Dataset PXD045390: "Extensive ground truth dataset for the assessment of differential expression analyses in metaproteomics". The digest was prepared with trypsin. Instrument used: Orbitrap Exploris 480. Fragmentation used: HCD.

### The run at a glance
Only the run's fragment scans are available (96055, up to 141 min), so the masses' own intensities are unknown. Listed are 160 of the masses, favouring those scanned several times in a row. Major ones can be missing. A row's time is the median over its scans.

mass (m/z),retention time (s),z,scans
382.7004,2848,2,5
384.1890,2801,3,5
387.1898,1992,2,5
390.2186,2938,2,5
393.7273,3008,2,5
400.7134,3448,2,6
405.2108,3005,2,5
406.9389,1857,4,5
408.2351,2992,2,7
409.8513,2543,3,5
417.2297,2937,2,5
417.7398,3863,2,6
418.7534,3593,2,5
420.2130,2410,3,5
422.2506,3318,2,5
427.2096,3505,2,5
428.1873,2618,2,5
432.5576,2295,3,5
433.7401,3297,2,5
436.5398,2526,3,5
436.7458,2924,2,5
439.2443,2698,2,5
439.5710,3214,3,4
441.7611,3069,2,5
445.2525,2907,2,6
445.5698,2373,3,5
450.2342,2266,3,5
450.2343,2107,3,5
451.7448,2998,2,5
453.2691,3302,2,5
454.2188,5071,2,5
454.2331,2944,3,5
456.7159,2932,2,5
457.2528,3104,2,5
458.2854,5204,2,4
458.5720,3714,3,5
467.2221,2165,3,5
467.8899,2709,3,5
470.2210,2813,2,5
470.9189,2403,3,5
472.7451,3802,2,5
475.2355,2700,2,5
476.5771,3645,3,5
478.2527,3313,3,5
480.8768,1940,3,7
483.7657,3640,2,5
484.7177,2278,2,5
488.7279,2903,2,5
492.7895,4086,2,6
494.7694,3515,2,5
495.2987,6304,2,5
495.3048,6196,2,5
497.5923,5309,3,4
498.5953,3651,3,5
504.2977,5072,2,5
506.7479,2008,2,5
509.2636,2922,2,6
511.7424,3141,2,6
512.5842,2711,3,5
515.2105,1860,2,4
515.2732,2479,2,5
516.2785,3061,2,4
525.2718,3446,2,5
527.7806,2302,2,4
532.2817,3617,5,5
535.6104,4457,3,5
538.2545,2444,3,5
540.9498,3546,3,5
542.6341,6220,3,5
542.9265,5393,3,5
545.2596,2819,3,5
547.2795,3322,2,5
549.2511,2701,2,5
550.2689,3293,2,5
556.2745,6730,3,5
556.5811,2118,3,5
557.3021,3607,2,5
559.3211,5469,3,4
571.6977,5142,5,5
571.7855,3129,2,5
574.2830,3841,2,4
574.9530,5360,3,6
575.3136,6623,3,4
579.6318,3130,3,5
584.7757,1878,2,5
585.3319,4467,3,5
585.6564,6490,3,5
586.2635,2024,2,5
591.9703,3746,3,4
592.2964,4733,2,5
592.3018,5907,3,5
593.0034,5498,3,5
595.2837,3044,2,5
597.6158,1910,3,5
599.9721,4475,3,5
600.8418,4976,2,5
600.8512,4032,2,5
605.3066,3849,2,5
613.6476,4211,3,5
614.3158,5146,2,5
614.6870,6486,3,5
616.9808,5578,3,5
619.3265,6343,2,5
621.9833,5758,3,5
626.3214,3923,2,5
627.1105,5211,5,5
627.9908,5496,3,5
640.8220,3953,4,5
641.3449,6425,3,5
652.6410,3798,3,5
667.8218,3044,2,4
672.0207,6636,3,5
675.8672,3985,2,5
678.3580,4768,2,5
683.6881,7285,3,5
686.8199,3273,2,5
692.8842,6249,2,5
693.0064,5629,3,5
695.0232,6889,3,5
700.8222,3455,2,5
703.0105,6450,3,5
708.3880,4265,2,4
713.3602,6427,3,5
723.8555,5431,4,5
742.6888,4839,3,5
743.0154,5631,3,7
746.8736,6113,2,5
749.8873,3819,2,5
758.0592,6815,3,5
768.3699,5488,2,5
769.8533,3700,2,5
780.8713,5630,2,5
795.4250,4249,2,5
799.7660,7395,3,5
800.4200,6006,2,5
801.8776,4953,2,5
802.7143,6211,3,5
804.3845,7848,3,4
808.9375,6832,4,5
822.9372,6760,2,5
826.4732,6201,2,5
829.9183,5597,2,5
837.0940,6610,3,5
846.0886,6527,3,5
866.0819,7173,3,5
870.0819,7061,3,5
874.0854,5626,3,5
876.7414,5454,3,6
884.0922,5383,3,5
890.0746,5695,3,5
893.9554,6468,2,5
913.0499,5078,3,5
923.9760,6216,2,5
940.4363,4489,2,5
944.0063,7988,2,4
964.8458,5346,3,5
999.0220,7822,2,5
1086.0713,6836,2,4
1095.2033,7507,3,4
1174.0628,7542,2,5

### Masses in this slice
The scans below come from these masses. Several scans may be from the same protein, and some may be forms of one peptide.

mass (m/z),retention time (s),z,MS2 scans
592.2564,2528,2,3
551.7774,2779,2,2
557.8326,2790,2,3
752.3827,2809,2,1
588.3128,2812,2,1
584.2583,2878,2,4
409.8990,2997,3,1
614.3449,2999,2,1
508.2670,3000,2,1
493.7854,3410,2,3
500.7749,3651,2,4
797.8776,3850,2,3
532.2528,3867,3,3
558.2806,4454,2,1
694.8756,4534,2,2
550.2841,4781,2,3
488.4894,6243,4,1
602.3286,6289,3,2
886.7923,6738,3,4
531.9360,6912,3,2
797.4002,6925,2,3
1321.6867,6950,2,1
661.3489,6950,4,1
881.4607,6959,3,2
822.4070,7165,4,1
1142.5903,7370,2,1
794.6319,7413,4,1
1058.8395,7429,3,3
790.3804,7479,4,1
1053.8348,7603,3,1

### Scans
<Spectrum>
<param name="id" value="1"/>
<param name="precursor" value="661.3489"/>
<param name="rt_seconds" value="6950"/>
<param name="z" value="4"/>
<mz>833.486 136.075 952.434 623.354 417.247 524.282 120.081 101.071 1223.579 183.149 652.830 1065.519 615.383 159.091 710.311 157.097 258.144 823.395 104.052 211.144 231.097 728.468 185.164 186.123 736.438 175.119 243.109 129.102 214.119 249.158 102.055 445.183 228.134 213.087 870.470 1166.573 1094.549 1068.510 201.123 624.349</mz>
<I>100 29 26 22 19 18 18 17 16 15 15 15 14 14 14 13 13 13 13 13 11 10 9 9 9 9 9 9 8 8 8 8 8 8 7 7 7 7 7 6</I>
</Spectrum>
Peptide: ETMTEVYRPLYLNQAPLVFTTR
Probability correct: 0.90
What each peak is:
| m/z | ion |
|---|---|
| 101.071 | immonium Q |
| 102.055 | a_1+ |
| 104.052 | immonium M |
| 120.081 | immonium F |
| 136.075 | immonium Y |
| 175.119 | y_1+ |
| 183.149 | int(PL-CO) |
| 211.144 | int(PL) |
| 213.087 | b_2-H2O+ |
| 228.134 | int(LN) |
| 231.097 | b_2+ |
| 243.109 | int(NQ) |
| 417.247 | y_7++ |
| 524.282 | y_4+ |
| 623.354 | y_5+ |
| 736.438 | y_6+ |
| 833.486 | y_7+ |

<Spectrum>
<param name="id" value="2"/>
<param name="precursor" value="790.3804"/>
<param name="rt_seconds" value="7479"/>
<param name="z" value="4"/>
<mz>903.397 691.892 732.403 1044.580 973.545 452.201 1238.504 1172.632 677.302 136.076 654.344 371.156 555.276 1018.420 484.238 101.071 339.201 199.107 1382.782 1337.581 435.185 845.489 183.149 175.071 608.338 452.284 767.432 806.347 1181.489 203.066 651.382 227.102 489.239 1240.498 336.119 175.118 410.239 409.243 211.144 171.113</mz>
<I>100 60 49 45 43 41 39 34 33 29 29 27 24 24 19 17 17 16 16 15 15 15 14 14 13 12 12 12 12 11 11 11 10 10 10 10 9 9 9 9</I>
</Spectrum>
Peptide: DSPAIAVIQTLQDNGAQVVGYDPEGMENAR
Probability correct: 0.99
What each peak is:
| m/z | ion |
|---|---|
| 101.071 | immonium Q |
| 136.076 | immonium Y |
| 171.113 | int(AV) |
| 175.071 | a_2+ |
| 175.118 | y_1+ |
| 199.107 | int(PE-CO) |
| 203.066 | b_2+ |
| 227.102 | int(PE) |
| 336.119 | int(GYD) |
| 371.156 | b_4+ |
| 435.185 | int(VGYD) |
| 452.201 | y_8++ |
| 452.284 | int(PAIAV) |
| 484.238 | b_5+ |
| 489.239 | y_4+ |
| 555.276 | b_6+ |
| 654.344 | b_7+ |
| 677.302 | y_6+ |
| 767.432 | b_8+ |
| 806.347 | y_7+ |
| 903.397 | y_8+ |
| 1018.420 | y_9+ |
| 1181.489 | y_10+ |
| 1238.504 | y_11+ |
| 1337.581 | y_12+ |

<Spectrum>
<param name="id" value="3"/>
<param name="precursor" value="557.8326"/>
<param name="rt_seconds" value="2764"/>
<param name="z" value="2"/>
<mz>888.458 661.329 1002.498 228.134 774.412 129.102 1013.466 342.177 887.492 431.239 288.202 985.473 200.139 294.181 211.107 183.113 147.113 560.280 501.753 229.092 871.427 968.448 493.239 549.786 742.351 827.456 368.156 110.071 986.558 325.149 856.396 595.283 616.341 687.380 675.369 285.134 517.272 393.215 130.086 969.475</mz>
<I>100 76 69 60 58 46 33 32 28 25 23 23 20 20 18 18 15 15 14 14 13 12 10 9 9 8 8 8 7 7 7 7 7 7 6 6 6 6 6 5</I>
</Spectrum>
Peptide: KVISAVGGDIR
Probability correct: 0.99
What each peak is:
| m/z | ion |
|---|---|
| 288.202 | y_2+ |
| 517.272 | y_5+ |
| 616.341 | y_6+ |
| 687.380 | y_7+ |
| 774.412 | y_8+ |
| 827.456 | b_9+ |
| 887.492 | y_9+ |
| 986.558 | y_10+ |
Probably mixed in: INNLTEHFK [z=2] - y_1+ 147.113, b_2+ 228.134, y_2+ 294.181, b_3+ 342.177, y_3+ 431.239, y_4+ 560.280, y_5+ 661.329, y_7+ 888.458, b_8+ 969.475, y_8+ 1002.498

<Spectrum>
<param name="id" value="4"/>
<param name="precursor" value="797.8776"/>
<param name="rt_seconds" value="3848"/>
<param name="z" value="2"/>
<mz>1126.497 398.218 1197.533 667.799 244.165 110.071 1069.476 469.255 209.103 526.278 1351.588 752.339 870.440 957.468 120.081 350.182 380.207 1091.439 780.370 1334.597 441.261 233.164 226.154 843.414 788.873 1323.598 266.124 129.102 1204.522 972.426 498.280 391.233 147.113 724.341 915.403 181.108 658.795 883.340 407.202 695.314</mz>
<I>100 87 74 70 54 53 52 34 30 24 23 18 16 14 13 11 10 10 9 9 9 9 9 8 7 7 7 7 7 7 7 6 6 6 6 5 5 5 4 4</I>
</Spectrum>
Peptide: FLHAGPGYGGSC(cam)FPK
Probability correct: 0.99
What each peak is:
| m/z | ion |
|---|---|
| 110.071 | immonium H |
| 120.081 | immonium F |
| 129.102 | y_1-H2O+ |
| 147.113 | y_1+ |
| 181.108 | int(HA-CO) |
| 209.103 | int(HA) |
| 226.154 | y_2-H2O+ |
| 233.164 | a_2+ |
| 244.165 | y_2+ |
| 266.124 | int(HAG) |
| 380.207 | b_3-H2O+ |
| 391.233 | y_3+ |
| 398.218 | b_3+ |
| 441.261 | a_4+ |
| 469.255 | b_4+ |
| 498.280 | a_5+ |
| 526.278 | b_5+ |
| 658.795 | y_13-H2O++ |
| 667.799 | y_13++ |
| 695.314 | y_6+ |
| 724.341 | y_14++ |
| 752.339 | y_7+ |
| 788.873 | precursor-H2O++ |
| 843.414 | b_8+ |
| 915.403 | y_8+ |
| 972.426 | y_9+ |
| 1069.476 | y_10+ |
| 1126.497 | y_11+ |
| 1197.533 | y_12+ |
| 1204.522 | b_12+ |
| 1323.598 | a_13+ |
| 1334.597 | y_13+ |
| 1351.588 | b_13+ |

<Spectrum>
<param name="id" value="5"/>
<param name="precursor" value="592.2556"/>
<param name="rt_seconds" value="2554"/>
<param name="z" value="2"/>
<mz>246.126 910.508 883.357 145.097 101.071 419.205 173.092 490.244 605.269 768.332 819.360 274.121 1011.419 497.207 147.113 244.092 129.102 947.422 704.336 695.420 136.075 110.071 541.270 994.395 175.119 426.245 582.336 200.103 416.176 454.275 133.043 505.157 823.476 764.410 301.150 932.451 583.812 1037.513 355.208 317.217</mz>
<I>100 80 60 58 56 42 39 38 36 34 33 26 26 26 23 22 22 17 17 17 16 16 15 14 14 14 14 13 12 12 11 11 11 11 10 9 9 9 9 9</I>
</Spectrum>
Peptide: TAQDYDAPM(ox)R
Probability correct: 0.95
What each peak is:
| m/z | ion |
|---|---|
| 101.071 | immonium Q |
| 136.075 | immonium Y |
| 145.097 | a_2+ |
| 173.092 | b_2+ |
| 175.119 | y_1+ |
| 200.103 | int(AQ) |
| 244.092 | int(QD) |
| 301.150 | b_3+ |
| 355.208 | y_3-CH4SO+ |
| 416.176 | b_4+ |
| 419.205 | y_3+ |
| 426.245 | y_4-CH4SO+ |
| 490.244 | y_4+ |
| 497.207 | y_8-H2O++ |
| 541.270 | y_5-CH4SO+ |
| 605.269 | y_5+ |
| 704.336 | y_6-CH4SO+ |
| 768.332 | y_6+ |
| 819.360 | y_7-CH4SO+ |
| 883.357 | y_7+ |
| 947.422 | y_8-CH4SO+ |
| 994.395 | y_8-NH3+ |
| 1011.419 | y_8+ |
Probably mixed in: C(cam)LSQIQHAVK [z=2] - y_1+ 147.113, b_2+ 274.121, y_3+ 317.217, y_4+ 454.275, y_5+ 582.336, y_6+ 695.420, y_7+ 823.476, y_8+ 910.508, b_9+ 1037.513

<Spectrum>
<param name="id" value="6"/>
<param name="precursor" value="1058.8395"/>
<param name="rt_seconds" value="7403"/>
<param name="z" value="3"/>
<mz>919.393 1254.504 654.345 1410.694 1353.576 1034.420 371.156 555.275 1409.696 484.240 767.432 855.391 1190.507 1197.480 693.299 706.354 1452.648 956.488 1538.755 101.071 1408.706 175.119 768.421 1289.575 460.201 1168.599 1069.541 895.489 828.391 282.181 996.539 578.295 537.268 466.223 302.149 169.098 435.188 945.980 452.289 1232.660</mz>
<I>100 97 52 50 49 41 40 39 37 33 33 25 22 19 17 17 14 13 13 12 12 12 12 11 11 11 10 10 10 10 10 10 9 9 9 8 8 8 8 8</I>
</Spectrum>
Against scan 2, this peptide measures about 16.00 Da heavier. Recurring here: scan 2's b_4+, b_5+, b_6+, b_7+, b_8+ and y_1+. Shifted by that mass, divided by the ion's charge: scan 2's y_6+ to 693.299, y_8+ to 919.393, y_8++ to 460.201, y_9+ to 1034.420, y_10+ to 1197.480.
Peptide: DSPAIAVIQTLQDNGAQVVGYDPEGM(ox)ENAR
Probability correct: 0.99
What each peak is:
| m/z | ion |
|---|---|
| 101.071 | immonium Q |
| 169.098 | int(PA) |
| 175.119 | y_1+ |
| 282.181 | int(PAI) |
| 371.156 | b_4+ |
| 435.188 | int(VGYD) |
| 452.289 | int(PAIAV) |
| 460.201 | y_8++ |
| 484.240 | b_5+ |
| 537.268 | b_6-H2O+ |
| 555.275 | b_6+ |
| 654.345 | b_7+ |
| 693.299 | y_6+ |
| 767.432 | b_8+ |
| 855.391 | y_8-CH4SO+ |
| 895.489 | b_9+ |
| 919.393 | y_8+ |
| 996.539 | b_10+ |
| 1034.420 | y_9+ |
| 1190.507 | y_11-CH4SO+ |
| 1197.480 | y_10+ |
| 1254.504 | y_11+ |
| 1289.575 | y_12-CH4SO+ |
| 1353.576 | y_12+ |
| 1452.648 | y_13+ |

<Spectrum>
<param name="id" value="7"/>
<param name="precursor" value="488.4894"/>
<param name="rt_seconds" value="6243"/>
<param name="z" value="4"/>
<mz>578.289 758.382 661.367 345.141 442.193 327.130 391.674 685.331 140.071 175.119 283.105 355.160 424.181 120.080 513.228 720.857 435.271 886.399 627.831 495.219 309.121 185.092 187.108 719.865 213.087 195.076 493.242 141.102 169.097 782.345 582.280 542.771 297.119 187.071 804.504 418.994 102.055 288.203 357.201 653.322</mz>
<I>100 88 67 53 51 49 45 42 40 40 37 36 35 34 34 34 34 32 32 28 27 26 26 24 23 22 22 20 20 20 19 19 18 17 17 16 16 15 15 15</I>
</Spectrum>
Peptide: ETNPAADVAVVSNPEFLR plus a sodium ion in place of a proton (+21.982 Da), site not determined
Probability correct: 0.40
What each peak is:
| m/z | ion |
|---|---|
| 102.055 | a_1+ |
| 120.080 | immonium F |
| 175.119 | y_1+ |
| 213.087 | b_2-H2O+ |
| 288.203 | y_2+ |
| 327.130 | b_3-H2O+ |
| 345.141 | b_3+ |
| 355.160 | int(PAAD) |
| 424.181 | b_4-H2O+ |
| 435.271 | y_3+ |
| 442.193 | b_4+ |
| 495.219 | b_5-H2O+ |
| 513.228 | b_5+ |
| 719.865 | y_13++ |

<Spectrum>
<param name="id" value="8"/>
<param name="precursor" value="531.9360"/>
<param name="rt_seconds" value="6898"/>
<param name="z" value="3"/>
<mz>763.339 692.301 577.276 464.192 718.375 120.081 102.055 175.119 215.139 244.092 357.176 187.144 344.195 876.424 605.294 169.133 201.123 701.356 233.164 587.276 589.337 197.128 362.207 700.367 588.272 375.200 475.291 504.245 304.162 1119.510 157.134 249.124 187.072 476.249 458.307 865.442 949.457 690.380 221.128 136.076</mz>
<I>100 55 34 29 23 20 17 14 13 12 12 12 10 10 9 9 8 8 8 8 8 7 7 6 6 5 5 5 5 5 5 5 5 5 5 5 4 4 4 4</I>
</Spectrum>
Peptide: ITFINEIADLC(cam)ER
Probability correct: 0.99
What each peak is:
| m/z | ion |
|---|---|
| 102.055 | immonium E |
| 120.081 | immonium F |
| 175.119 | y_1+ |
| 187.072 | int(AD) |
| 187.144 | a_2+ |
| 197.128 | b_2-H2O+ |
| 215.139 | b_2+ |
| 221.128 | int(TF-CO) |
| 244.092 | int(NE) |
| 249.124 | int(TF) |
| 304.162 | y_2+ |
| 344.195 | b_3-H2O+ |
| 357.176 | int(INE) |
| 362.207 | b_3+ |
| 375.200 | int(FIN) |
| 464.192 | y_3+ |
| 475.291 | b_4+ |
| 476.249 | int(TFIN) |
| 504.245 | int(FINE) |
| 577.276 | y_4+ |
| 589.337 | b_5+ |
| 690.380 | a_6+ |
| 692.301 | y_5+ |
| 700.367 | b_6-H2O+ |
| 701.356 | b_6-NH3+ |
| 718.375 | b_6+ |
| 763.339 | y_6+ |
| 876.424 | y_7+ |
| 1119.510 | y_9+ |

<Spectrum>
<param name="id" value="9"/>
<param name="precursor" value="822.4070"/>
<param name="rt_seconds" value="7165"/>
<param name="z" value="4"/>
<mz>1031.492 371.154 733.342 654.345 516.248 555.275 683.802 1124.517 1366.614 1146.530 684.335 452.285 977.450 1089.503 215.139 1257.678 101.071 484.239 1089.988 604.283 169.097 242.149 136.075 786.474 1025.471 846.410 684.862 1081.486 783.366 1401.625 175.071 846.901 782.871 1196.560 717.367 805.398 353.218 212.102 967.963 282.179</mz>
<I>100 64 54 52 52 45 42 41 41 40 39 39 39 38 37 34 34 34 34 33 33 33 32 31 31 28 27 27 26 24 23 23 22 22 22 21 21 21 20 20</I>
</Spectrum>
Relative to scan 2, this peptide measures about 128.11 Da heavier. The peaks in common include scan 2's b_4+, b_5+, b_6+ and b_7+. Shifted by that mass, divided by the ion's charge: that scan's y_6+ to 805.398 (y_7+ here), y_8+ to 1031.492 (y_9+ here), y_8++ to 516.248 (y_9++ here), y_9+ to 1146.530 (y_10+ here), y_11+ to 1366.614 (y_12+ here).
Peptide: DSPAIAVIQTLQDNGAQVVGYDPEGMENARK
Probability correct: 0.99
What each peak is:
| m/z | ion |
|---|---|
| 101.071 | immonium Q |
| 136.075 | immonium Y |
| 169.097 | int(PA) |
| 175.071 | a_2+ |
| 215.139 | int(TL) |
| 242.149 | int(IQ) |
| 282.179 | int(PAI) |
| 353.218 | int(PAIA) |
| 371.154 | b_4+ |
| 452.285 | int(PAIAV) |
| 484.239 | b_5+ |
| 516.248 | y_9++ |
| 555.275 | b_6+ |
| 654.345 | b_7+ |
| 683.802 | y_12++ |
| 733.342 | y_13++ |
| 782.871 | y_14++ |
| 783.366 | y_14++ iso1 |
| 805.398 | y_7+ |
| 846.901 | y_15++ |
| 967.963 | y_18++ |
| 1025.471 | y_19++ |
| 1031.492 | y_9+ |
| 1089.503 | y_20++ |
| 1146.530 | y_10+ |
| 1196.560 | y_22++ |
| 1366.614 | y_12+ |

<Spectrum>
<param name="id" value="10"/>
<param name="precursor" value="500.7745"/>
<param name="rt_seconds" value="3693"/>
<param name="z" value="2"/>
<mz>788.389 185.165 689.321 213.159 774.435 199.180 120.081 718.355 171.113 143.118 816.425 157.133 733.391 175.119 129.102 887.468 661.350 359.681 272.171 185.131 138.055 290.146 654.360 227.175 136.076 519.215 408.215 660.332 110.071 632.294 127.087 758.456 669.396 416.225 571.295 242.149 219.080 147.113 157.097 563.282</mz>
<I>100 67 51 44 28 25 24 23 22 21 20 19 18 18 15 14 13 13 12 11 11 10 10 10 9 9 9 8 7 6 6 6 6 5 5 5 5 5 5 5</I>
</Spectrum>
Peptide: IVVGLNDDR
Probability correct: 0.99
What each peak is:
| m/z | ion |
|---|---|
| 129.102 | int(VG-CO) |
| 143.118 | int(GL-CO) |
| 157.097 | int(VG) |
| 171.113 | int(GL) |
| 175.119 | y_1+ |
| 185.165 | a_2+ |
| 213.159 | b_2+ |
| 290.146 | y_2+ |
| 519.215 | y_4+ |
| 632.294 | y_5+ |
| 689.321 | y_6+ |
| 788.389 | y_7+ |

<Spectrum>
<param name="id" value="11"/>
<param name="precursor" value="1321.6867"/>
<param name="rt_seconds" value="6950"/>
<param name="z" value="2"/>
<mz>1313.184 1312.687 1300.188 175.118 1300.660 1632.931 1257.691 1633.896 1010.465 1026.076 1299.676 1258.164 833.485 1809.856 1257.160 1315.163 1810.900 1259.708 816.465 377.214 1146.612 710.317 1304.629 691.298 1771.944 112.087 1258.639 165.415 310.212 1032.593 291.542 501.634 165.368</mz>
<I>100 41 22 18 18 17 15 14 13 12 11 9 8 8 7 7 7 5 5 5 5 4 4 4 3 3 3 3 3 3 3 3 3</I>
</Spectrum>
Peptide: ETMTEVYRPLYLNQAPLVFTTR
Probability correct: 0.90
What each peak is:
| m/z | ion |
|---|---|
| 112.087 | immonium R-NH3 |
| 175.118 | y_1+ |
| 310.212 | int(PLV) |
| 377.214 | y_3+ |
| 691.298 | b_6+ |
| 816.465 | y_7-NH3+ |
| 833.485 | y_7+ |
| 1010.465 | b_8+ |
| 1026.076 | y_17++ |
| 1032.593 | y_9+ |
| 1146.612 | y_10+ |
| 1257.160 | y_21++ |
| 1259.708 | y_11+ |
| 1312.687 | precursor-H2O++ |
| 1313.184 | precursor-NH3++ |
| 1632.931 | y_14+ |
| 1809.856 | b_15+ |

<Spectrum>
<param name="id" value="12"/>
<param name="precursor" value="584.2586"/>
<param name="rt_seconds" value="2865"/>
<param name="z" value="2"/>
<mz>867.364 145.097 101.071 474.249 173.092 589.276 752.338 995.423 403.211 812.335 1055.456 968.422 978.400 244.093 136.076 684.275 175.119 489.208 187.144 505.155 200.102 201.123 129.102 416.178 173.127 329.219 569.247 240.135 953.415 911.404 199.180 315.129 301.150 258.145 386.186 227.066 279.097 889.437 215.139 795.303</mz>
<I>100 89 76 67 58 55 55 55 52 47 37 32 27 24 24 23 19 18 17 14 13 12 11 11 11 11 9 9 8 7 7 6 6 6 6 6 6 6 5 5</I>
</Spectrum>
Against scan 5, the neutral mass is about 15.99 Da lighter. Shared peaks include scan 5's b_2+, b_3+, b_4+ and y_1+. Moved by the same mass: that scan's y_3+ to 403.211, y_4+ to 474.249, y_5+ to 589.276, y_6+ to 752.338, y_7+ to 867.364.
Peptide: TAQDYDAPMR
Probability correct: 0.99
What each peak is:
| m/z | ion |
|---|---|
| 101.071 | immonium Q |
| 136.076 | immonium Y |
| 145.097 | a_2+ |
| 173.092 | b_2+ |
| 175.119 | y_1+ |
| 200.102 | int(AQ) |
| 244.093 | int(QD) |
| 279.097 | int(DY) |
| 301.150 | b_3+ |
| 315.129 | int(AQD) |
| 386.186 | y_3-NH3+ |
| 403.211 | y_3+ |
| 416.178 | b_4+ |
| 474.249 | y_4+ |
| 489.208 | y_8-H2O++ |
| 589.276 | y_5+ |
| 752.338 | y_6+ |
| 867.364 | y_7+ |
| 978.400 | y_8-NH3+ |
| 995.423 | y_8+ |
Probably mixed in: ISGVQDC(cam)YAR [z=2] - b_2+ 201.123, b_3+ 258.145, y_4+ 569.247, y_5+ 684.275, y_6+ 812.335, y_7+ 911.404, y_8+ 968.422, y_9+ 1055.456

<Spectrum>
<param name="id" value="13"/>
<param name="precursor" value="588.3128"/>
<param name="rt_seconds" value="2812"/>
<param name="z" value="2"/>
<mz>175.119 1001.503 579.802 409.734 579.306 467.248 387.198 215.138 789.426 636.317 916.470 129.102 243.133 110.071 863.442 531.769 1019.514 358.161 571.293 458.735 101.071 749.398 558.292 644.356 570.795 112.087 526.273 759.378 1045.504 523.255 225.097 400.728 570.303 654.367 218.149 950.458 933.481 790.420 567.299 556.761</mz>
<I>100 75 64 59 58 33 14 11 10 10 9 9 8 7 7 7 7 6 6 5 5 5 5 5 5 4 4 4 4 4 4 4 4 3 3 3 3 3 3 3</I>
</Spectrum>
Peptide: IEDFKRPDR
Probability correct: 0.99
What each peak is:
| m/z | ion |
|---|---|
| 112.087 | immonium R-NH3 |
| 175.119 | y_1+ |
| 215.138 | a_2+ |
| 243.133 | b_2+ |
| 358.161 | b_3+ |
| 387.198 | y_3+ |
| 400.728 | y_6-H2O++ |
| 409.734 | y_6++ |
| 458.735 | y_7-NH3++ |
| 467.248 | y_7++ |
| 523.255 | y_8-NH3++ |
| 526.273 | y_4-NH3+ |
| 531.769 | y_8++ |
| 579.306 | precursor-H2O++ |
| 579.802 | precursor-NH3++ |
| 654.367 | y_5-NH3+ |
| 789.426 | b_6+ |
| 916.470 | y_7-NH3+ |
| 933.481 | y_7+ |
| 1001.503 | b_8+ |
| 1045.504 | y_8-NH3+ |

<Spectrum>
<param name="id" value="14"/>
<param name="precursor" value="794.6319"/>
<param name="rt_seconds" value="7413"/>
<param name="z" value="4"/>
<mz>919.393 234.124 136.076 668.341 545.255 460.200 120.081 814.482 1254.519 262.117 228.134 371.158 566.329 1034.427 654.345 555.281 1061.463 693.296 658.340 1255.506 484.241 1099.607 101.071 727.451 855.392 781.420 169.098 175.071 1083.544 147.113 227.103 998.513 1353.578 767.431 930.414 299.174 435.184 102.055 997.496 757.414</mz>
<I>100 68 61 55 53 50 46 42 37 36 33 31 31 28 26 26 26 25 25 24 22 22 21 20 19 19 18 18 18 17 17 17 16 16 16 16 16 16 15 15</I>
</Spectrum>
Peptide: DSPAIAVIQTLQDNGAQVVGYDPEGM(ox)ENAR at M+1
Probability correct: 0.75
Runners-up: DSPAIAVIQTLQDN(deam)GAQVVGYDPEGM(ox)ENAR 0.15
What each peak is, taking the likeliest candidate:
| m/z | ion |
|---|---|
| 101.071 | immonium Q |
| 102.055 | immonium E |
| 136.076 | immonium Y |
| 175.071 | a_2+ |
| 299.174 | int(AQV) |
| 371.158 | b_4+ |
| 460.200 | y_8++ |
| 484.241 | b_5+ |
| 555.281 | b_6+ |
| 654.345 | b_7+ |
| 693.296 | y_6+ |
| 767.431 | b_8+ |
| 855.392 | y_8-CH4SO+ |
| 919.393 | y_8+ |
| 1034.427 | y_9+ |
| 1254.519 | y_11+ |
| 1353.578 | y_12+ |

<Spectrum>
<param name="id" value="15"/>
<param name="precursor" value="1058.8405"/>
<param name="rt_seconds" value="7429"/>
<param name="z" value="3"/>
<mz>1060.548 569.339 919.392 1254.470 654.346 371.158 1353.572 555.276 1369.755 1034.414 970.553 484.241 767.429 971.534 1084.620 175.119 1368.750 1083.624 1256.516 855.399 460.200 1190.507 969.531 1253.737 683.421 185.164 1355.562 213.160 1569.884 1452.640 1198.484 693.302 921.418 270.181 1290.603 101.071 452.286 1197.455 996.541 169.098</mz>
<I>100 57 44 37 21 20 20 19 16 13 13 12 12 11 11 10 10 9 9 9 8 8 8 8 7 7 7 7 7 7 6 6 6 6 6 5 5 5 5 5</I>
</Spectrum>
The same precursor as scan 6 and at about the same time. Shared peaks include scan 6's b_10+, y_1+, y_6+, y_8+, y_8++, y_9+, y_12+ and y_13+.
Peptide: DSPAIAVIQTLQDNGAQVVGYDPEGM(ox)ENAR
Probability correct: 0.90
What each peak is:
| m/z | ion |
|---|---|
| 101.071 | immonium Q |
| 175.119 | y_1+ |
| 371.158 | b_4+ |
| 452.286 | int(PAIAV) |
| 460.200 | y_8++ |
| 484.241 | b_5+ |
| 555.276 | b_6+ |
| 654.346 | b_7+ |
| 693.302 | y_6+ |
| 767.429 | b_8+ |
| 855.399 | y_8-CH4SO+ |
| 919.392 | y_8+ |
| 996.541 | b_10+ |
| 1034.414 | y_9+ |
| 1190.507 | y_11-CH4SO+ |
| 1353.572 | y_12+ |
| 1452.640 | y_13+ |

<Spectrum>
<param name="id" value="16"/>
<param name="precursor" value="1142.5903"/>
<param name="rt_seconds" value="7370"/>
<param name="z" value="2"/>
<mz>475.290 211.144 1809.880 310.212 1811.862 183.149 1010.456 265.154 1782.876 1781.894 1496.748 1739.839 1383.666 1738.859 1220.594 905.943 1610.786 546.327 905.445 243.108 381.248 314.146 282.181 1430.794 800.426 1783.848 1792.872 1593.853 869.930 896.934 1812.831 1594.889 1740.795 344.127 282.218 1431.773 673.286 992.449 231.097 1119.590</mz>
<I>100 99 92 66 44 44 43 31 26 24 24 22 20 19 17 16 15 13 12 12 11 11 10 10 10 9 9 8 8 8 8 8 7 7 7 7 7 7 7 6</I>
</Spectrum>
Compared with scan 11, this peptide measures about 358.19 Da lighter. Recurring here: scan 11's b_8+ and b_15+. Moved by the same mass: scan 11's y_7+ to 475.290 (y_4+ here).
Peptide: ETMTEVYRPLYLNQAPLVF
Probability correct: 0.99
What each peak is:
| m/z | ion |
|---|---|
| 183.149 | int(PL-CO) |
| 211.144 | int(PL) |
| 231.097 | b_2+ |
| 243.108 | int(NQ) |
| 265.154 | y_2+ |
| 282.181 | int(APL) |
| 310.212 | int(PLV) |
| 314.146 | int(NQA) |
| 344.127 | b_3-H2O+ |
| 381.248 | int(APLV) |
| 475.290 | y_4+ |
| 546.327 | y_5+ |
| 673.286 | b_6-H2O+ |
| 869.930 | b_14++ |
| 896.934 | b_15-NH3++ |
| 905.445 | b_15++ |
| 905.943 | b_15++ iso1 |
| 992.449 | b_8-H2O+ |
| 1010.456 | b_8+ |
| 1220.594 | b_10+ |
| 1383.666 | b_11+ |
| 1430.794 | y_12+ |
| 1496.748 | b_12+ |
| 1593.853 | y_13+ |
| 1610.786 | b_13+ |
| 1738.859 | b_14+ |
| 1781.894 | a_15+ |
| 1792.872 | b_15-NH3+ |
| 1809.880 | b_15+ |

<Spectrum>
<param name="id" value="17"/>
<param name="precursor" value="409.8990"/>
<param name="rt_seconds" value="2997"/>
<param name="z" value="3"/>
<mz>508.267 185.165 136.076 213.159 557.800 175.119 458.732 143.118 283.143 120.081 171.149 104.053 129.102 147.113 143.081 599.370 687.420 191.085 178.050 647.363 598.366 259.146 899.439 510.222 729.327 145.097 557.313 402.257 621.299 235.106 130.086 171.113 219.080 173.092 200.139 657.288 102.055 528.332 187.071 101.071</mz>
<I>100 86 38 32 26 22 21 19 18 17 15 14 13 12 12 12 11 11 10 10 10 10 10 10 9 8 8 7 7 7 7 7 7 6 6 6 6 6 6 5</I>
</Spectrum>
Peptide: IVVGLNDDRAR
Probability correct: 0.99
What each peak is:
| m/z | ion |
|---|---|
| 143.118 | int(GL-CO) |
| 171.113 | int(GL) |
| 175.119 | y_1+ |
| 185.165 | a_2+ |
| 213.159 | b_2+ |
| 259.146 | y_4++ |
| 402.257 | y_3+ |
| 458.732 | y_8++ |
| 508.267 | y_9++ |
| 557.800 | y_10++ |
| 729.327 | y_6-NH3+ |
| 899.439 | y_8-NH3+ |

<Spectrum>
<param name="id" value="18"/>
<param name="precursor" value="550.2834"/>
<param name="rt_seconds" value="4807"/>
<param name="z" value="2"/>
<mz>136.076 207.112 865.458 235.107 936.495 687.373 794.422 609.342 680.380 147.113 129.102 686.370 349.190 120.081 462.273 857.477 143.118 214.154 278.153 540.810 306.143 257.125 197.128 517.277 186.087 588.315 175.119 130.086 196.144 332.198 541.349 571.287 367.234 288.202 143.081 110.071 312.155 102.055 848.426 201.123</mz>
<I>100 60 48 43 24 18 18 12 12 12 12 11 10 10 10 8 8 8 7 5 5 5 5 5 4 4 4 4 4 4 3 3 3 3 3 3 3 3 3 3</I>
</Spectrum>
Peptide: YAANAFLAMK
Probability correct: 0.99
What each peak is:
| m/z | ion |
|---|---|
| 120.081 | immonium F |
| 129.102 | y_1-H2O+ |
| 130.086 | y_1-NH3+ |
| 136.076 | immonium Y |
| 143.081 | int(AA) |
| 147.113 | y_1+ |
| 186.087 | int(AN) |
| 207.112 | a_2+ |
| 235.107 | b_2+ |
| 257.125 | int(AAN) |
| 278.153 | y_2+ |
| 306.143 | b_3+ |
| 332.198 | int(AFL) |
| 349.190 | y_3+ |
| 462.273 | y_4+ |
| 609.342 | y_5+ |
| 680.380 | y_6+ |
| 794.422 | y_7+ |
| 848.426 | y_8-NH3+ |
| 865.458 | y_8+ |
| 936.495 | y_9+ |

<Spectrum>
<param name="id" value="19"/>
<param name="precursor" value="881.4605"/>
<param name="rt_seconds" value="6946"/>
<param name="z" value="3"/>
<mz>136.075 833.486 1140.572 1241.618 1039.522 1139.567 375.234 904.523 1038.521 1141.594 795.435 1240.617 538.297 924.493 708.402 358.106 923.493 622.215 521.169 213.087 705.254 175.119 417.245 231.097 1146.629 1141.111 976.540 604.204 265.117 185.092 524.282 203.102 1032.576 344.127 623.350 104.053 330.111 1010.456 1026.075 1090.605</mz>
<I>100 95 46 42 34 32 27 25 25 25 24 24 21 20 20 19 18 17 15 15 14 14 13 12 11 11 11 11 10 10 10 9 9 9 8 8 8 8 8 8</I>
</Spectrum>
Same neutral mass as scan 11, at another charge and at about the same time. The peaks in common include scan 11's b_8+, y_1+, y_7+, y_9+, y_10+ and y_17++.
Peptide: ETMTEVYRPLYLNQAPLVFTTR
Probability correct: 0.99
What each peak is:
| m/z | ion |
|---|---|
| 104.053 | immonium M |
| 136.075 | immonium Y |
| 175.119 | y_1+ |
| 203.102 | a_2+ |
| 213.087 | b_2-H2O+ |
| 231.097 | b_2+ |
| 344.127 | b_3-H2O+ |
| 417.245 | y_7++ |
| 524.282 | y_4+ |
| 623.350 | y_5+ |
| 833.486 | y_7+ |
| 904.523 | y_8+ |
| 976.540 | y_16++ |
| 1010.456 | b_8+ |
| 1026.075 | y_17++ |
| 1032.576 | y_9+ |
| 1090.605 | y_18++ |
| 1141.111 | y_19++ |
| 1146.629 | y_10+ |

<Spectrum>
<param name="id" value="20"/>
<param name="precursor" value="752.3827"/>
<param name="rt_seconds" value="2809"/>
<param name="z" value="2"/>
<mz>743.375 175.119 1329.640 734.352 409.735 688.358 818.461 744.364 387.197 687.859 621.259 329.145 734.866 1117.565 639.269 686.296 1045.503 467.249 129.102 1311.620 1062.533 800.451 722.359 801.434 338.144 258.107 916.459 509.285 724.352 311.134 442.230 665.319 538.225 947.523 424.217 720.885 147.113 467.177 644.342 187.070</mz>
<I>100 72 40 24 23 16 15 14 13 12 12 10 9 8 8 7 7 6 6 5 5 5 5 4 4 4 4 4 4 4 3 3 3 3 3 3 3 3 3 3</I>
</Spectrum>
Against scan 13, the neutral mass is about 328.14 Da heavier. Shared peaks include that scan's y_1+, y_3+, y_6++ and y_7++. Moved by the same mass: scan 13's b_3+ to 686.296 (b_7+ here), b_6+ to 1117.565 (b_10+ here), b_8+ to 1329.640 (b_12+ here).
Peptide: EGAAIEDFKRPDR
Probability correct: 0.99
What each peak is:
| m/z | ion |
|---|---|
| 175.119 | y_1+ |
| 187.070 | b_2+ |
| 258.107 | b_3+ |
| 311.134 | b_4-H2O+ |
| 329.145 | b_4+ |
| 387.197 | y_3+ |
| 409.735 | y_6++ |
| 424.217 | b_5-H2O+ |
| 442.230 | b_5+ |
| 467.249 | y_7++ |
| 665.319 | b_12++ |
| 686.296 | b_7+ |
| 687.859 | y_12++ |
| 688.358 | y_12++ iso1 |
| 743.375 | precursor-H2O++ |
| 800.451 | y_6-H2O+ |
| 801.434 | y_6-NH3+ |
| 818.461 | y_6+ |
| 916.459 | y_7-NH3+ |
| 1045.503 | y_8-NH3+ |
| 1062.533 | y_8+ |
| 1117.565 | b_10+ |
| 1311.620 | b_12-H2O+ |
| 1329.640 | b_12+ |

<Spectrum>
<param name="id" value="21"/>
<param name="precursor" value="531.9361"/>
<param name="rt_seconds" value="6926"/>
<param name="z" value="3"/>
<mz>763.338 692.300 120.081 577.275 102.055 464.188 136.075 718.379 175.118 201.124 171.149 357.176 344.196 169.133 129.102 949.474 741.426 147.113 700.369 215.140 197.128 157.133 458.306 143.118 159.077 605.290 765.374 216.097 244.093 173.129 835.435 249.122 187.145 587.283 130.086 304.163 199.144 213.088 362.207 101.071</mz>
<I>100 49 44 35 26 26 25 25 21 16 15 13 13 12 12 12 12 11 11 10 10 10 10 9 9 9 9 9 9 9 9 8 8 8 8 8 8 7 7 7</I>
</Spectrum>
The same precursor as scan 8 and at about the same time. The peaks in common include scan 8's b_3+, b_6+, y_1+, y_2+, y_3+, y_4+, y_5+ and y_6+.
Peptide: ITFINEIADLC(cam)ER
Probability correct: 0.99
What each peak is:
| m/z | ion |
|---|---|
| 102.055 | immonium E |
| 120.081 | immonium F |
| 175.118 | y_1+ |
| 187.145 | a_2+ |
| 197.128 | b_2-H2O+ |
| 215.140 | b_2+ |
| 216.097 | int(NE-CO) |
| 244.093 | int(NE) |
| 249.122 | int(TF) |
| 304.163 | y_2+ |
| 344.196 | b_3-H2O+ |
| 357.176 | int(INE) |
| 362.207 | b_3+ |
| 464.188 | y_3+ |
| 577.275 | y_4+ |
| 692.300 | y_5+ |
| 700.369 | b_6-H2O+ |
| 718.379 | b_6+ |
| 763.338 | y_6+ |

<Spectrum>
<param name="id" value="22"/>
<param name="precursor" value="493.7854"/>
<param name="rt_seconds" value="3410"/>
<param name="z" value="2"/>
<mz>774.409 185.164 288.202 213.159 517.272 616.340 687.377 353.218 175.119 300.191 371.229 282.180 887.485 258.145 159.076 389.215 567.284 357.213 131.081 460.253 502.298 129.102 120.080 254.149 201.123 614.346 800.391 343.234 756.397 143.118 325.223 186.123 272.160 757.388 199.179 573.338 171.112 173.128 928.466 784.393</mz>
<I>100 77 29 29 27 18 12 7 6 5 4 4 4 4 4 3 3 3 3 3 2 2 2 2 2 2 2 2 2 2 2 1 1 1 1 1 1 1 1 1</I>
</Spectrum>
Relative to scan 3, the neutral mass is about 128.09 Da lighter. The peaks in common include that scan's y_2+, y_5+, y_6+, y_7+, y_8+ and y_9+.
Peptide: VISAVGGDIR
Probability correct: 0.99
What each peak is:
| m/z | ion |
|---|---|
| 131.081 | int(SA-CO) |
| 143.118 | int(AV-CO) |
| 159.076 | int(SA) |
| 171.112 | int(AV) |
| 173.128 | int(IS-CO) |
| 175.119 | y_1+ |
| 185.164 | a_2+ |
| 201.123 | int(IS) |
| 213.159 | b_2+ |
| 254.149 | int(ISA-H2O) |
| 258.145 | int(SAV) |
| 272.160 | int(ISA) |
| 282.180 | b_3-H2O+ |
| 288.202 | y_2+ |
| 300.191 | b_3+ |
| 343.234 | a_4+ |
| 353.218 | b_4-H2O+ |
| 371.229 | b_4+ |
| 460.253 | y_4+ |
| 517.272 | y_5+ |
| 616.340 | y_6+ |
| 687.377 | y_7+ |
| 756.397 | y_8-H2O+ |
| 757.388 | y_8-NH3+ |
| 774.409 | y_8+ |
| 887.485 | y_9+ |
Probably mixed in: QFM(ox)KPEEALVDR [z=3] - y_3+ 389.215, y_4+ 502.298, y_5+ 573.338, y_8+ 928.466

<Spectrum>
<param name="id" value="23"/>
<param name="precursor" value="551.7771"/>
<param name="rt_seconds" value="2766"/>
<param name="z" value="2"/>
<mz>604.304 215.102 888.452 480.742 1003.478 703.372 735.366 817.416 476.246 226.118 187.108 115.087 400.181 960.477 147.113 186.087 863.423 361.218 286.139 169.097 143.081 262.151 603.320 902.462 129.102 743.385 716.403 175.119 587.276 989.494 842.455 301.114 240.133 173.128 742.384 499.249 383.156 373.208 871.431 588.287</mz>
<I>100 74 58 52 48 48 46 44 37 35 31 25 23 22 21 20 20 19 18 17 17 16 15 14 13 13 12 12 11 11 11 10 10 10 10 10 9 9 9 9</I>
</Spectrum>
Peptide: VDANVQDVSR
Probability correct: 0.99
What each peak is:
| m/z | ion |
|---|---|
| 175.119 | y_1+ |
| 186.087 | int(AN) |
| 187.108 | a_2+ |
| 215.102 | b_2+ |
| 262.151 | y_2+ |
| 286.139 | b_3+ |
| 301.114 | int(DAN) |
| 361.218 | y_3+ |
| 383.156 | b_4-NH3+ |
| 400.181 | b_4+ |
| 476.246 | y_4+ |
| 499.249 | b_5+ |
| 587.276 | y_5-NH3+ |
| 604.304 | y_5+ |
| 703.372 | y_6+ |
| 817.416 | y_7+ |
| 871.431 | y_8-NH3+ |
| 888.452 | y_8+ |
| 1003.478 | y_9+ |

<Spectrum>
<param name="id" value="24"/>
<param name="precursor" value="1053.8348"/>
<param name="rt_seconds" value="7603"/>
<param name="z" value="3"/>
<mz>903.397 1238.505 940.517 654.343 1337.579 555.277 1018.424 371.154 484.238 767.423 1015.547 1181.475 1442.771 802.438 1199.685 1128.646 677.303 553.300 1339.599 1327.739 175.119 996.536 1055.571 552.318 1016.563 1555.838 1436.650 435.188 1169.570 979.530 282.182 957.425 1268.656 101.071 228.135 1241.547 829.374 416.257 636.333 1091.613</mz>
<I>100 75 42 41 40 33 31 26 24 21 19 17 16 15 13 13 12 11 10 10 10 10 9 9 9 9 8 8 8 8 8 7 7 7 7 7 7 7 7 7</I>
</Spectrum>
Against scan 2, this peptide measures about 0.99 Da heavier. Shared peaks include scan 2's b_8+, y_1+, y_6+, y_8+, y_9+, y_10+, y_11+ and y_12+.
Peptide: DSPAIAVIQTLQDN(deam)GAQVVGYDPEGMENAR
Probability correct: 0.80
What each peak is:
| m/z | ion |
|---|---|
| 101.071 | immonium Q |
| 175.119 | y_1+ |
| 228.135 | int(QV) |
| 282.182 | int(PAI) |
| 371.154 | b_4+ |
| 435.188 | int(VGYD) |
| 484.238 | b_5+ |
| 555.277 | b_6+ |
| 636.333 | b_7-H2O+ |
| 654.343 | b_7+ |
| 677.303 | y_6+ |
| 767.423 | b_8+ |
| 903.397 | y_8+ |
| 996.536 | b_10+ |
| 1018.424 | y_9+ |
| 1091.613 | b_11-H2O+ |
| 1181.475 | y_10+ |
| 1238.505 | y_11+ |
| 1337.579 | y_12+ |
| 1436.650 | y_13+ |

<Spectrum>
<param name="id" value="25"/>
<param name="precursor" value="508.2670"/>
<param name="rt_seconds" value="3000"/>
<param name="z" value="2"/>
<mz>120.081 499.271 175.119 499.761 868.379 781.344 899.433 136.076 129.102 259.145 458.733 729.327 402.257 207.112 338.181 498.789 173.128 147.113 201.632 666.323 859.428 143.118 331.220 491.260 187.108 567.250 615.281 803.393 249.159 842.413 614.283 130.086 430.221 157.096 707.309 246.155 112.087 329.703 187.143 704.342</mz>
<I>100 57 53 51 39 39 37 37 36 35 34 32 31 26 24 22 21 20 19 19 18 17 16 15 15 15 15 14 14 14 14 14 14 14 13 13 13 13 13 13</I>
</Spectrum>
Against scan 17, this peptide measures about 212.16 Da lighter. The peaks in common include that scan's y_1+, y_3+, y_4++ and y_8++.
Peptide: VGLNDDRAR
Probability correct: 0.99
What each peak is:
| m/z | ion |
|---|---|
| 112.087 | immonium R-NH3 |
| 129.102 | a_2+ |
| 157.096 | b_2+ |
| 175.119 | y_1+ |
| 246.155 | y_2+ |
| 259.145 | y_4++ |
| 402.257 | y_3+ |
| 430.221 | y_7++ |
| 458.733 | y_8++ |
| 499.271 | y_4-H2O+ |
| 499.761 | precursor-NH3++ |
| 614.283 | b_6+ |
| 615.281 | y_5-NH3+ |
| 729.327 | y_6-NH3+ |
| 842.413 | y_7-NH3+ |
| 859.428 | y_7+ |
| 899.433 | y_8-NH3+ |

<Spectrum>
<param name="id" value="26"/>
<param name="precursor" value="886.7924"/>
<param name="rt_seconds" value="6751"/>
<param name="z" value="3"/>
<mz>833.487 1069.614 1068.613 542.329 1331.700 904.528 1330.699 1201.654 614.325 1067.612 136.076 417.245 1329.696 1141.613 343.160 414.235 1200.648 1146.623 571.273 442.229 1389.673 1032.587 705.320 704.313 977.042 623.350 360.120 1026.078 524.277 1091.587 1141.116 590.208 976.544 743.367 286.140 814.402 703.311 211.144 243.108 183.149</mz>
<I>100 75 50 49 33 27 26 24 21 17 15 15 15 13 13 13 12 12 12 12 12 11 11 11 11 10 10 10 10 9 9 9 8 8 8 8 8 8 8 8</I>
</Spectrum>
Relative to scan 1, this peptide measures about 15.99 Da heavier. Recurring here: that scan's y_4+, y_5+, y_7+ and y_7++.
Peptide: ETM(ox)TEVYRPLYLNQAPLVFTTR
Probability correct: 0.90
What each peak is:
| m/z | ion |
|---|---|
| 136.076 | immonium Y |
| 360.120 | b_3-H2O+ |
| 417.245 | y_7++ |
| 524.277 | y_4+ |
| 590.208 | b_5-H2O+ |
| 623.350 | y_5+ |
| 833.487 | y_7+ |
| 904.528 | y_8+ |
| 976.544 | y_16++ |
| 977.042 | y_16++ iso1 |
| 1026.078 | y_17++ |
| 1032.587 | y_9+ |
| 1141.116 | y_19++ |
| 1141.613 | y_19++ iso1 |
| 1146.623 | y_10+ |
Probably mixed in: ANFDAPIYNAAAVAAEEEAEPAAAER [z=3] - y_6+ 614.325, y_7+ 743.367, y_8+ 814.402, b_14+ 1389.673

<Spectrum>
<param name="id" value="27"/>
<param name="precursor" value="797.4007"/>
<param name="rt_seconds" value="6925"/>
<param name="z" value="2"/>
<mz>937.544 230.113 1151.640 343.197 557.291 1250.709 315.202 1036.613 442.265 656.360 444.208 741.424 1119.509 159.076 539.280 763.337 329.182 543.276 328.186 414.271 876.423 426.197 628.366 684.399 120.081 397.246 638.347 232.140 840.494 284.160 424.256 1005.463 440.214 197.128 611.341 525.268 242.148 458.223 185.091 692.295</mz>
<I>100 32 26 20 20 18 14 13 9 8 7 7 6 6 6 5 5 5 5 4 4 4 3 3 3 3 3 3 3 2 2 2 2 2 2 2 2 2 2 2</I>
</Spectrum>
Same neutral mass as scan 8, in a different charge state and at about the same time. The peaks in common include that scan's y_5+, y_6+, y_7+ and y_9+.
Peptide: ITFINEIADLC(cam)ER
Probability correct: 0.90
What each peak is:
| m/z | ion |
|---|---|
| 120.081 | immonium F |
| 197.128 | b_2-H2O+ |
| 692.295 | y_5+ |
| 763.337 | y_6+ |
| 876.423 | y_7+ |
| 1005.463 | y_8+ |
| 1119.509 | y_9+ |
Probably mixed in: TGAIVDVPVGPELLGR [z=2] - b_2+ 159.076, b_3+ 230.113, y_2+ 232.140, b_4+ 343.197, b_5+ 442.265, b_6+ 557.291, b_7+ 656.360, y_6+ 684.399, y_7+ 741.424, y_8+ 840.494, y_9+ 937.544, y_10+ 1036.613, y_11+ 1151.640, y_12+ 1250.709

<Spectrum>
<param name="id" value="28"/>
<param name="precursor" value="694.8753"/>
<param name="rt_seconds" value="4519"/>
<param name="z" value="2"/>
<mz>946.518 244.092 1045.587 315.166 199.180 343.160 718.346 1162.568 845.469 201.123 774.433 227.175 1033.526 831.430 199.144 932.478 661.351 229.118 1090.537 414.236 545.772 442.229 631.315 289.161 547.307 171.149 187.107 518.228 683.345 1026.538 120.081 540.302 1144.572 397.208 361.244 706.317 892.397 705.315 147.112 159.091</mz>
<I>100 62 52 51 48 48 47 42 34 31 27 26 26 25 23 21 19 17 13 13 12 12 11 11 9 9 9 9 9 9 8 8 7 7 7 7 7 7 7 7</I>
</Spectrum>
Peptide: LIETTISINDNR
Probability correct: 0.99
What each peak is:
| m/z | ion |
|---|---|
| 199.180 | a_2+ |
| 227.175 | b_2+ |
| 289.161 | y_2+ |
| 315.166 | int(SIN) |
| 343.160 | int(IND) |
| 518.228 | y_4+ |
| 540.302 | b_5-H2O+ |
| 631.315 | y_5+ |
| 718.346 | y_6+ |
| 831.430 | y_7+ |
| 932.478 | y_8+ |
| 1033.526 | y_9+ |
| 1162.568 | y_10+ |

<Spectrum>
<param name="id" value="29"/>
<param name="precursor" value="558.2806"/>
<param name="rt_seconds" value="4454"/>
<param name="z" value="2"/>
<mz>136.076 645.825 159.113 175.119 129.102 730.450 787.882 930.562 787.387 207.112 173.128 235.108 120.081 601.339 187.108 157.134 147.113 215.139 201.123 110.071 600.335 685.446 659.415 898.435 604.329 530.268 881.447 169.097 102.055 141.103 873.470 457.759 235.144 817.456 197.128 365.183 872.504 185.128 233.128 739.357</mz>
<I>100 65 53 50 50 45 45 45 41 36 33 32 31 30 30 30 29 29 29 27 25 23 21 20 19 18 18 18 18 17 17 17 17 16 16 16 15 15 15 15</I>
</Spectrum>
Relative to scan 18, the neutral mass is about 15.99 Da heavier. Shared peaks include that scan's b_2+ and y_1+. Shifted by that mass: scan 18's y_3+ to 365.183, y_8+ to 881.447.
Peptide: YAANAFLAM(ox)K
Probability correct: 0.90
What each peak is:
| m/z | ion |
|---|---|
| 120.081 | immonium F |
| 129.102 | y_1-H2O+ |
| 136.076 | immonium Y |
| 147.113 | y_1+ |
| 207.112 | a_2+ |
| 235.108 | b_2+ |
| 365.183 | y_3+ |
| 817.456 | y_8-CH4SO+ |
| 881.447 | y_8+ |

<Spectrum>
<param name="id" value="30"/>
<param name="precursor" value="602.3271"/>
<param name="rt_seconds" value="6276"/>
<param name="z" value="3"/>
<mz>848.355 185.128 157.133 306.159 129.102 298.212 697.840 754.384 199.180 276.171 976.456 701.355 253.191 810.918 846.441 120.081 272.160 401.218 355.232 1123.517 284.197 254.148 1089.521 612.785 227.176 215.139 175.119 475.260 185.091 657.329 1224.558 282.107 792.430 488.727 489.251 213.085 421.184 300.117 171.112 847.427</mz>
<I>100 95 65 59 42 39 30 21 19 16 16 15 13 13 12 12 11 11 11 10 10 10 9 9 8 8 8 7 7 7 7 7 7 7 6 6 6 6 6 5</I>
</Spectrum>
Peptide: IAILGLTFKPNTDDMR
Probability correct: 0.99
What each peak is:
| m/z | ion |
|---|---|
| 120.081 | immonium F |
| 157.133 | a_2+ |
| 171.112 | int(LG) |
| 175.119 | y_1+ |
| 185.128 | b_2+ |
| 199.180 | int(IL-CO) |
| 215.139 | int(LT) |
| 227.176 | int(IL) |
| 254.148 | int(GLT-H2O) |
| 272.160 | int(GLT) |
| 276.171 | int(FK) |
| 284.197 | int(ILG) |
| 298.212 | b_3+ |
| 306.159 | y_2+ |
| 355.232 | int(AILG) |
| 421.184 | y_3+ |
| 488.727 | y_8++ |
| 612.785 | y_10++ |
| 697.840 | y_12++ |
| 754.384 | y_13++ |
| 810.918 | y_14++ |
| 846.441 | y_15++ |
| 848.355 | y_7+ |
| 976.456 | y_8+ |
| 1123.517 | y_9+ |
| 1224.558 | y_10+ |

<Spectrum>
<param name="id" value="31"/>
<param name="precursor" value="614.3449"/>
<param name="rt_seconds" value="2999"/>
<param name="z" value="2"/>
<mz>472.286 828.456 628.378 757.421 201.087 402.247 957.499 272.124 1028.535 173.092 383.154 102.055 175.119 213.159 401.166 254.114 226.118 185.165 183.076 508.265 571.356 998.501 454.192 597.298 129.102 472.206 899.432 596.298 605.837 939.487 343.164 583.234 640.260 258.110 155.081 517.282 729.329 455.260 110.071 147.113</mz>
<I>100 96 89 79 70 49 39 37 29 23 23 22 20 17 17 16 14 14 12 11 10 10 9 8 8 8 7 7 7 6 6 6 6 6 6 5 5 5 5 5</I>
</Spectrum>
The same neutral mass as scan 17, in a different charge state and at about the same time. The peaks in common include that scan's b_2+, y_1+ and y_9++.
Peptide: IVVGLNDDRAR
Probability correct: 0.90
What each peak is:
| m/z | ion |
|---|---|
| 175.119 | y_1+ |
| 185.165 | a_2+ |
| 213.159 | b_2+ |
| 508.265 | y_9++ |
| 517.282 | y_4+ |
| 605.837 | precursor-NH3++ |
| 729.329 | y_6-NH3+ |
| 899.432 | y_8-NH3+ |
| 998.501 | y_9-NH3+ |
Probably mixed in: EAAEAEGVPVTR [z=2] - b_2+ 201.087, b_3+ 272.124, b_4+ 401.166, b_5+ 472.206, y_4+ 472.286, y_5+ 571.356, y_6+ 628.378, y_7+ 757.421, y_8+ 828.456, y_9+ 957.499, y_10+ 1028.535

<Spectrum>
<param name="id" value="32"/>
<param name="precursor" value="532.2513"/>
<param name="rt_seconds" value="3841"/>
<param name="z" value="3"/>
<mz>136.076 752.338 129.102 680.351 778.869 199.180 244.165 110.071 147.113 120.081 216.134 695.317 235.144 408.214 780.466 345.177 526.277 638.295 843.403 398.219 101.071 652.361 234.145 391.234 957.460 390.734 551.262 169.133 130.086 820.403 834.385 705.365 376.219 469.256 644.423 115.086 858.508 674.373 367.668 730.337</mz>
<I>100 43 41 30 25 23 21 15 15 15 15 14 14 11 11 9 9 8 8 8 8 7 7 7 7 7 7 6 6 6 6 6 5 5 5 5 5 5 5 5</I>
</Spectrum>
The same neutral mass as scan 4, in a different charge state and at about the same time. Recurring here: scan 4's b_3+, b_4+, b_5+, y_1+, y_2+, y_3+, y_6+ and y_7+.
Peptide: FLHAGPGYGGSC(cam)FPK
Probability correct: 0.99
What each peak is:
| m/z | ion |
|---|---|
| 110.071 | immonium H |
| 120.081 | immonium F |
| 129.102 | y_1-H2O+ |
| 130.086 | y_1-NH3+ |
| 136.076 | immonium Y |
| 147.113 | y_1+ |
| 244.165 | y_2+ |
| 367.668 | y_7-H2O++ |
| 391.234 | y_3+ |
| 398.219 | b_3+ |
| 469.256 | b_4+ |
| 526.277 | b_5+ |
| 551.262 | y_4+ |
| 638.295 | y_5+ |
| 680.351 | b_7+ |
| 695.317 | y_6+ |
| 752.338 | y_7+ |
| 957.460 | b_10+ |

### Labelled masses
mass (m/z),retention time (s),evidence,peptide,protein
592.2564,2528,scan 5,TAQDYDAPM(ox)R,rkpK
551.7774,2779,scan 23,VDANVQDVSR,rkpK
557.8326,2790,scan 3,KVISAVGGDIR,rkpK
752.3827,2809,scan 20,EGAAIEDFKRPDR,rkpK
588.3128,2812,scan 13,IEDFKRPDR,rkpK
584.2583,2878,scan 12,TAQDYDAPMR,rkpK
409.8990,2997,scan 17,IVVGLNDDRAR,rkpK
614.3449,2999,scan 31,IVVGLNDDRAR,rkpK
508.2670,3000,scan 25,VGLNDDRAR,rkpK
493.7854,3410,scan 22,VISAVGGDIR,rkpK
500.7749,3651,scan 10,IVVGLNDDR,rkpK
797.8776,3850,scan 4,FLHAGPGYGGSC(cam)FPK,rkpK
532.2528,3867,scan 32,FLHAGPGYGGSC(cam)FPK,rkpK
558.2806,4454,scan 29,YAANAFLAM(ox)K,rkpK
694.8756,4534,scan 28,LIETTISINDNR,rkpK
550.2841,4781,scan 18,YAANAFLAMK,rkpK
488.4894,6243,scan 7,"ETNPAADVAVVSNPEFLR, carrying a sodium ion in place of a proton (+21.982 Da) at an undetermined site (only a guess)","rkpK, if the peptide is right"
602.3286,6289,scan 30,IAILGLTFKPNTDDMR,rkpK
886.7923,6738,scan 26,ETM(ox)TEVYRPLYLNQAPLVFTTR,rkpK
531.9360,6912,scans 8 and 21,ITFINEIADLC(cam)ER,rkpK
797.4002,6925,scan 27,ITFINEIADLC(cam)ER,rkpK
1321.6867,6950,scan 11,ETMTEVYRPLYLNQAPLVFTTR,rkpK
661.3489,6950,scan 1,ETMTEVYRPLYLNQAPLVFTTR,rkpK
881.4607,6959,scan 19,ETMTEVYRPLYLNQAPLVFTTR,rkpK
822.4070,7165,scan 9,DSPAIAVIQTLQDNGAQVVGYDPEGMENARK,rkpK
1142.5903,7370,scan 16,ETMTEVYRPLYLNQAPLVF,rkpK
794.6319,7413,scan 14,DSPAIAVIQTLQDNGAQVVGYDPEGM(ox)ENAR at M+1 (uncertain),rkpK
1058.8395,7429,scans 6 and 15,DSPAIAVIQTLQDNGAQVVGYDPEGM(ox)ENAR,rkpK
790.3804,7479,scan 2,DSPAIAVIQTLQDNGAQVVGYDPEGMENAR,rkpK
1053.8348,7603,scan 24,DSPAIAVIQTLQDN(deam)GAQVVGYDPEGMENAR (uncertain),"rkpK, if the peptide is right"

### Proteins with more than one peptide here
- Scans 1, 2, 3, 4, 5, 6, 8, 9, 10, 11, 12, 13, 14, 15, 16, 17, 18, 19, 20, 21, 22, 23, 25, 26, 27, 28, 29, 30, 31 and 32: 18 peptides of UDP-glucose 6-dehydrogenase (rkpK, Q1MD23, Rhizobium johnstonii). These scans cover residues 155-200, 208-240, 252-266, 274-295, 302-312 and 316-362 of its 442 residues. Scans 7 and 24 may belong here too.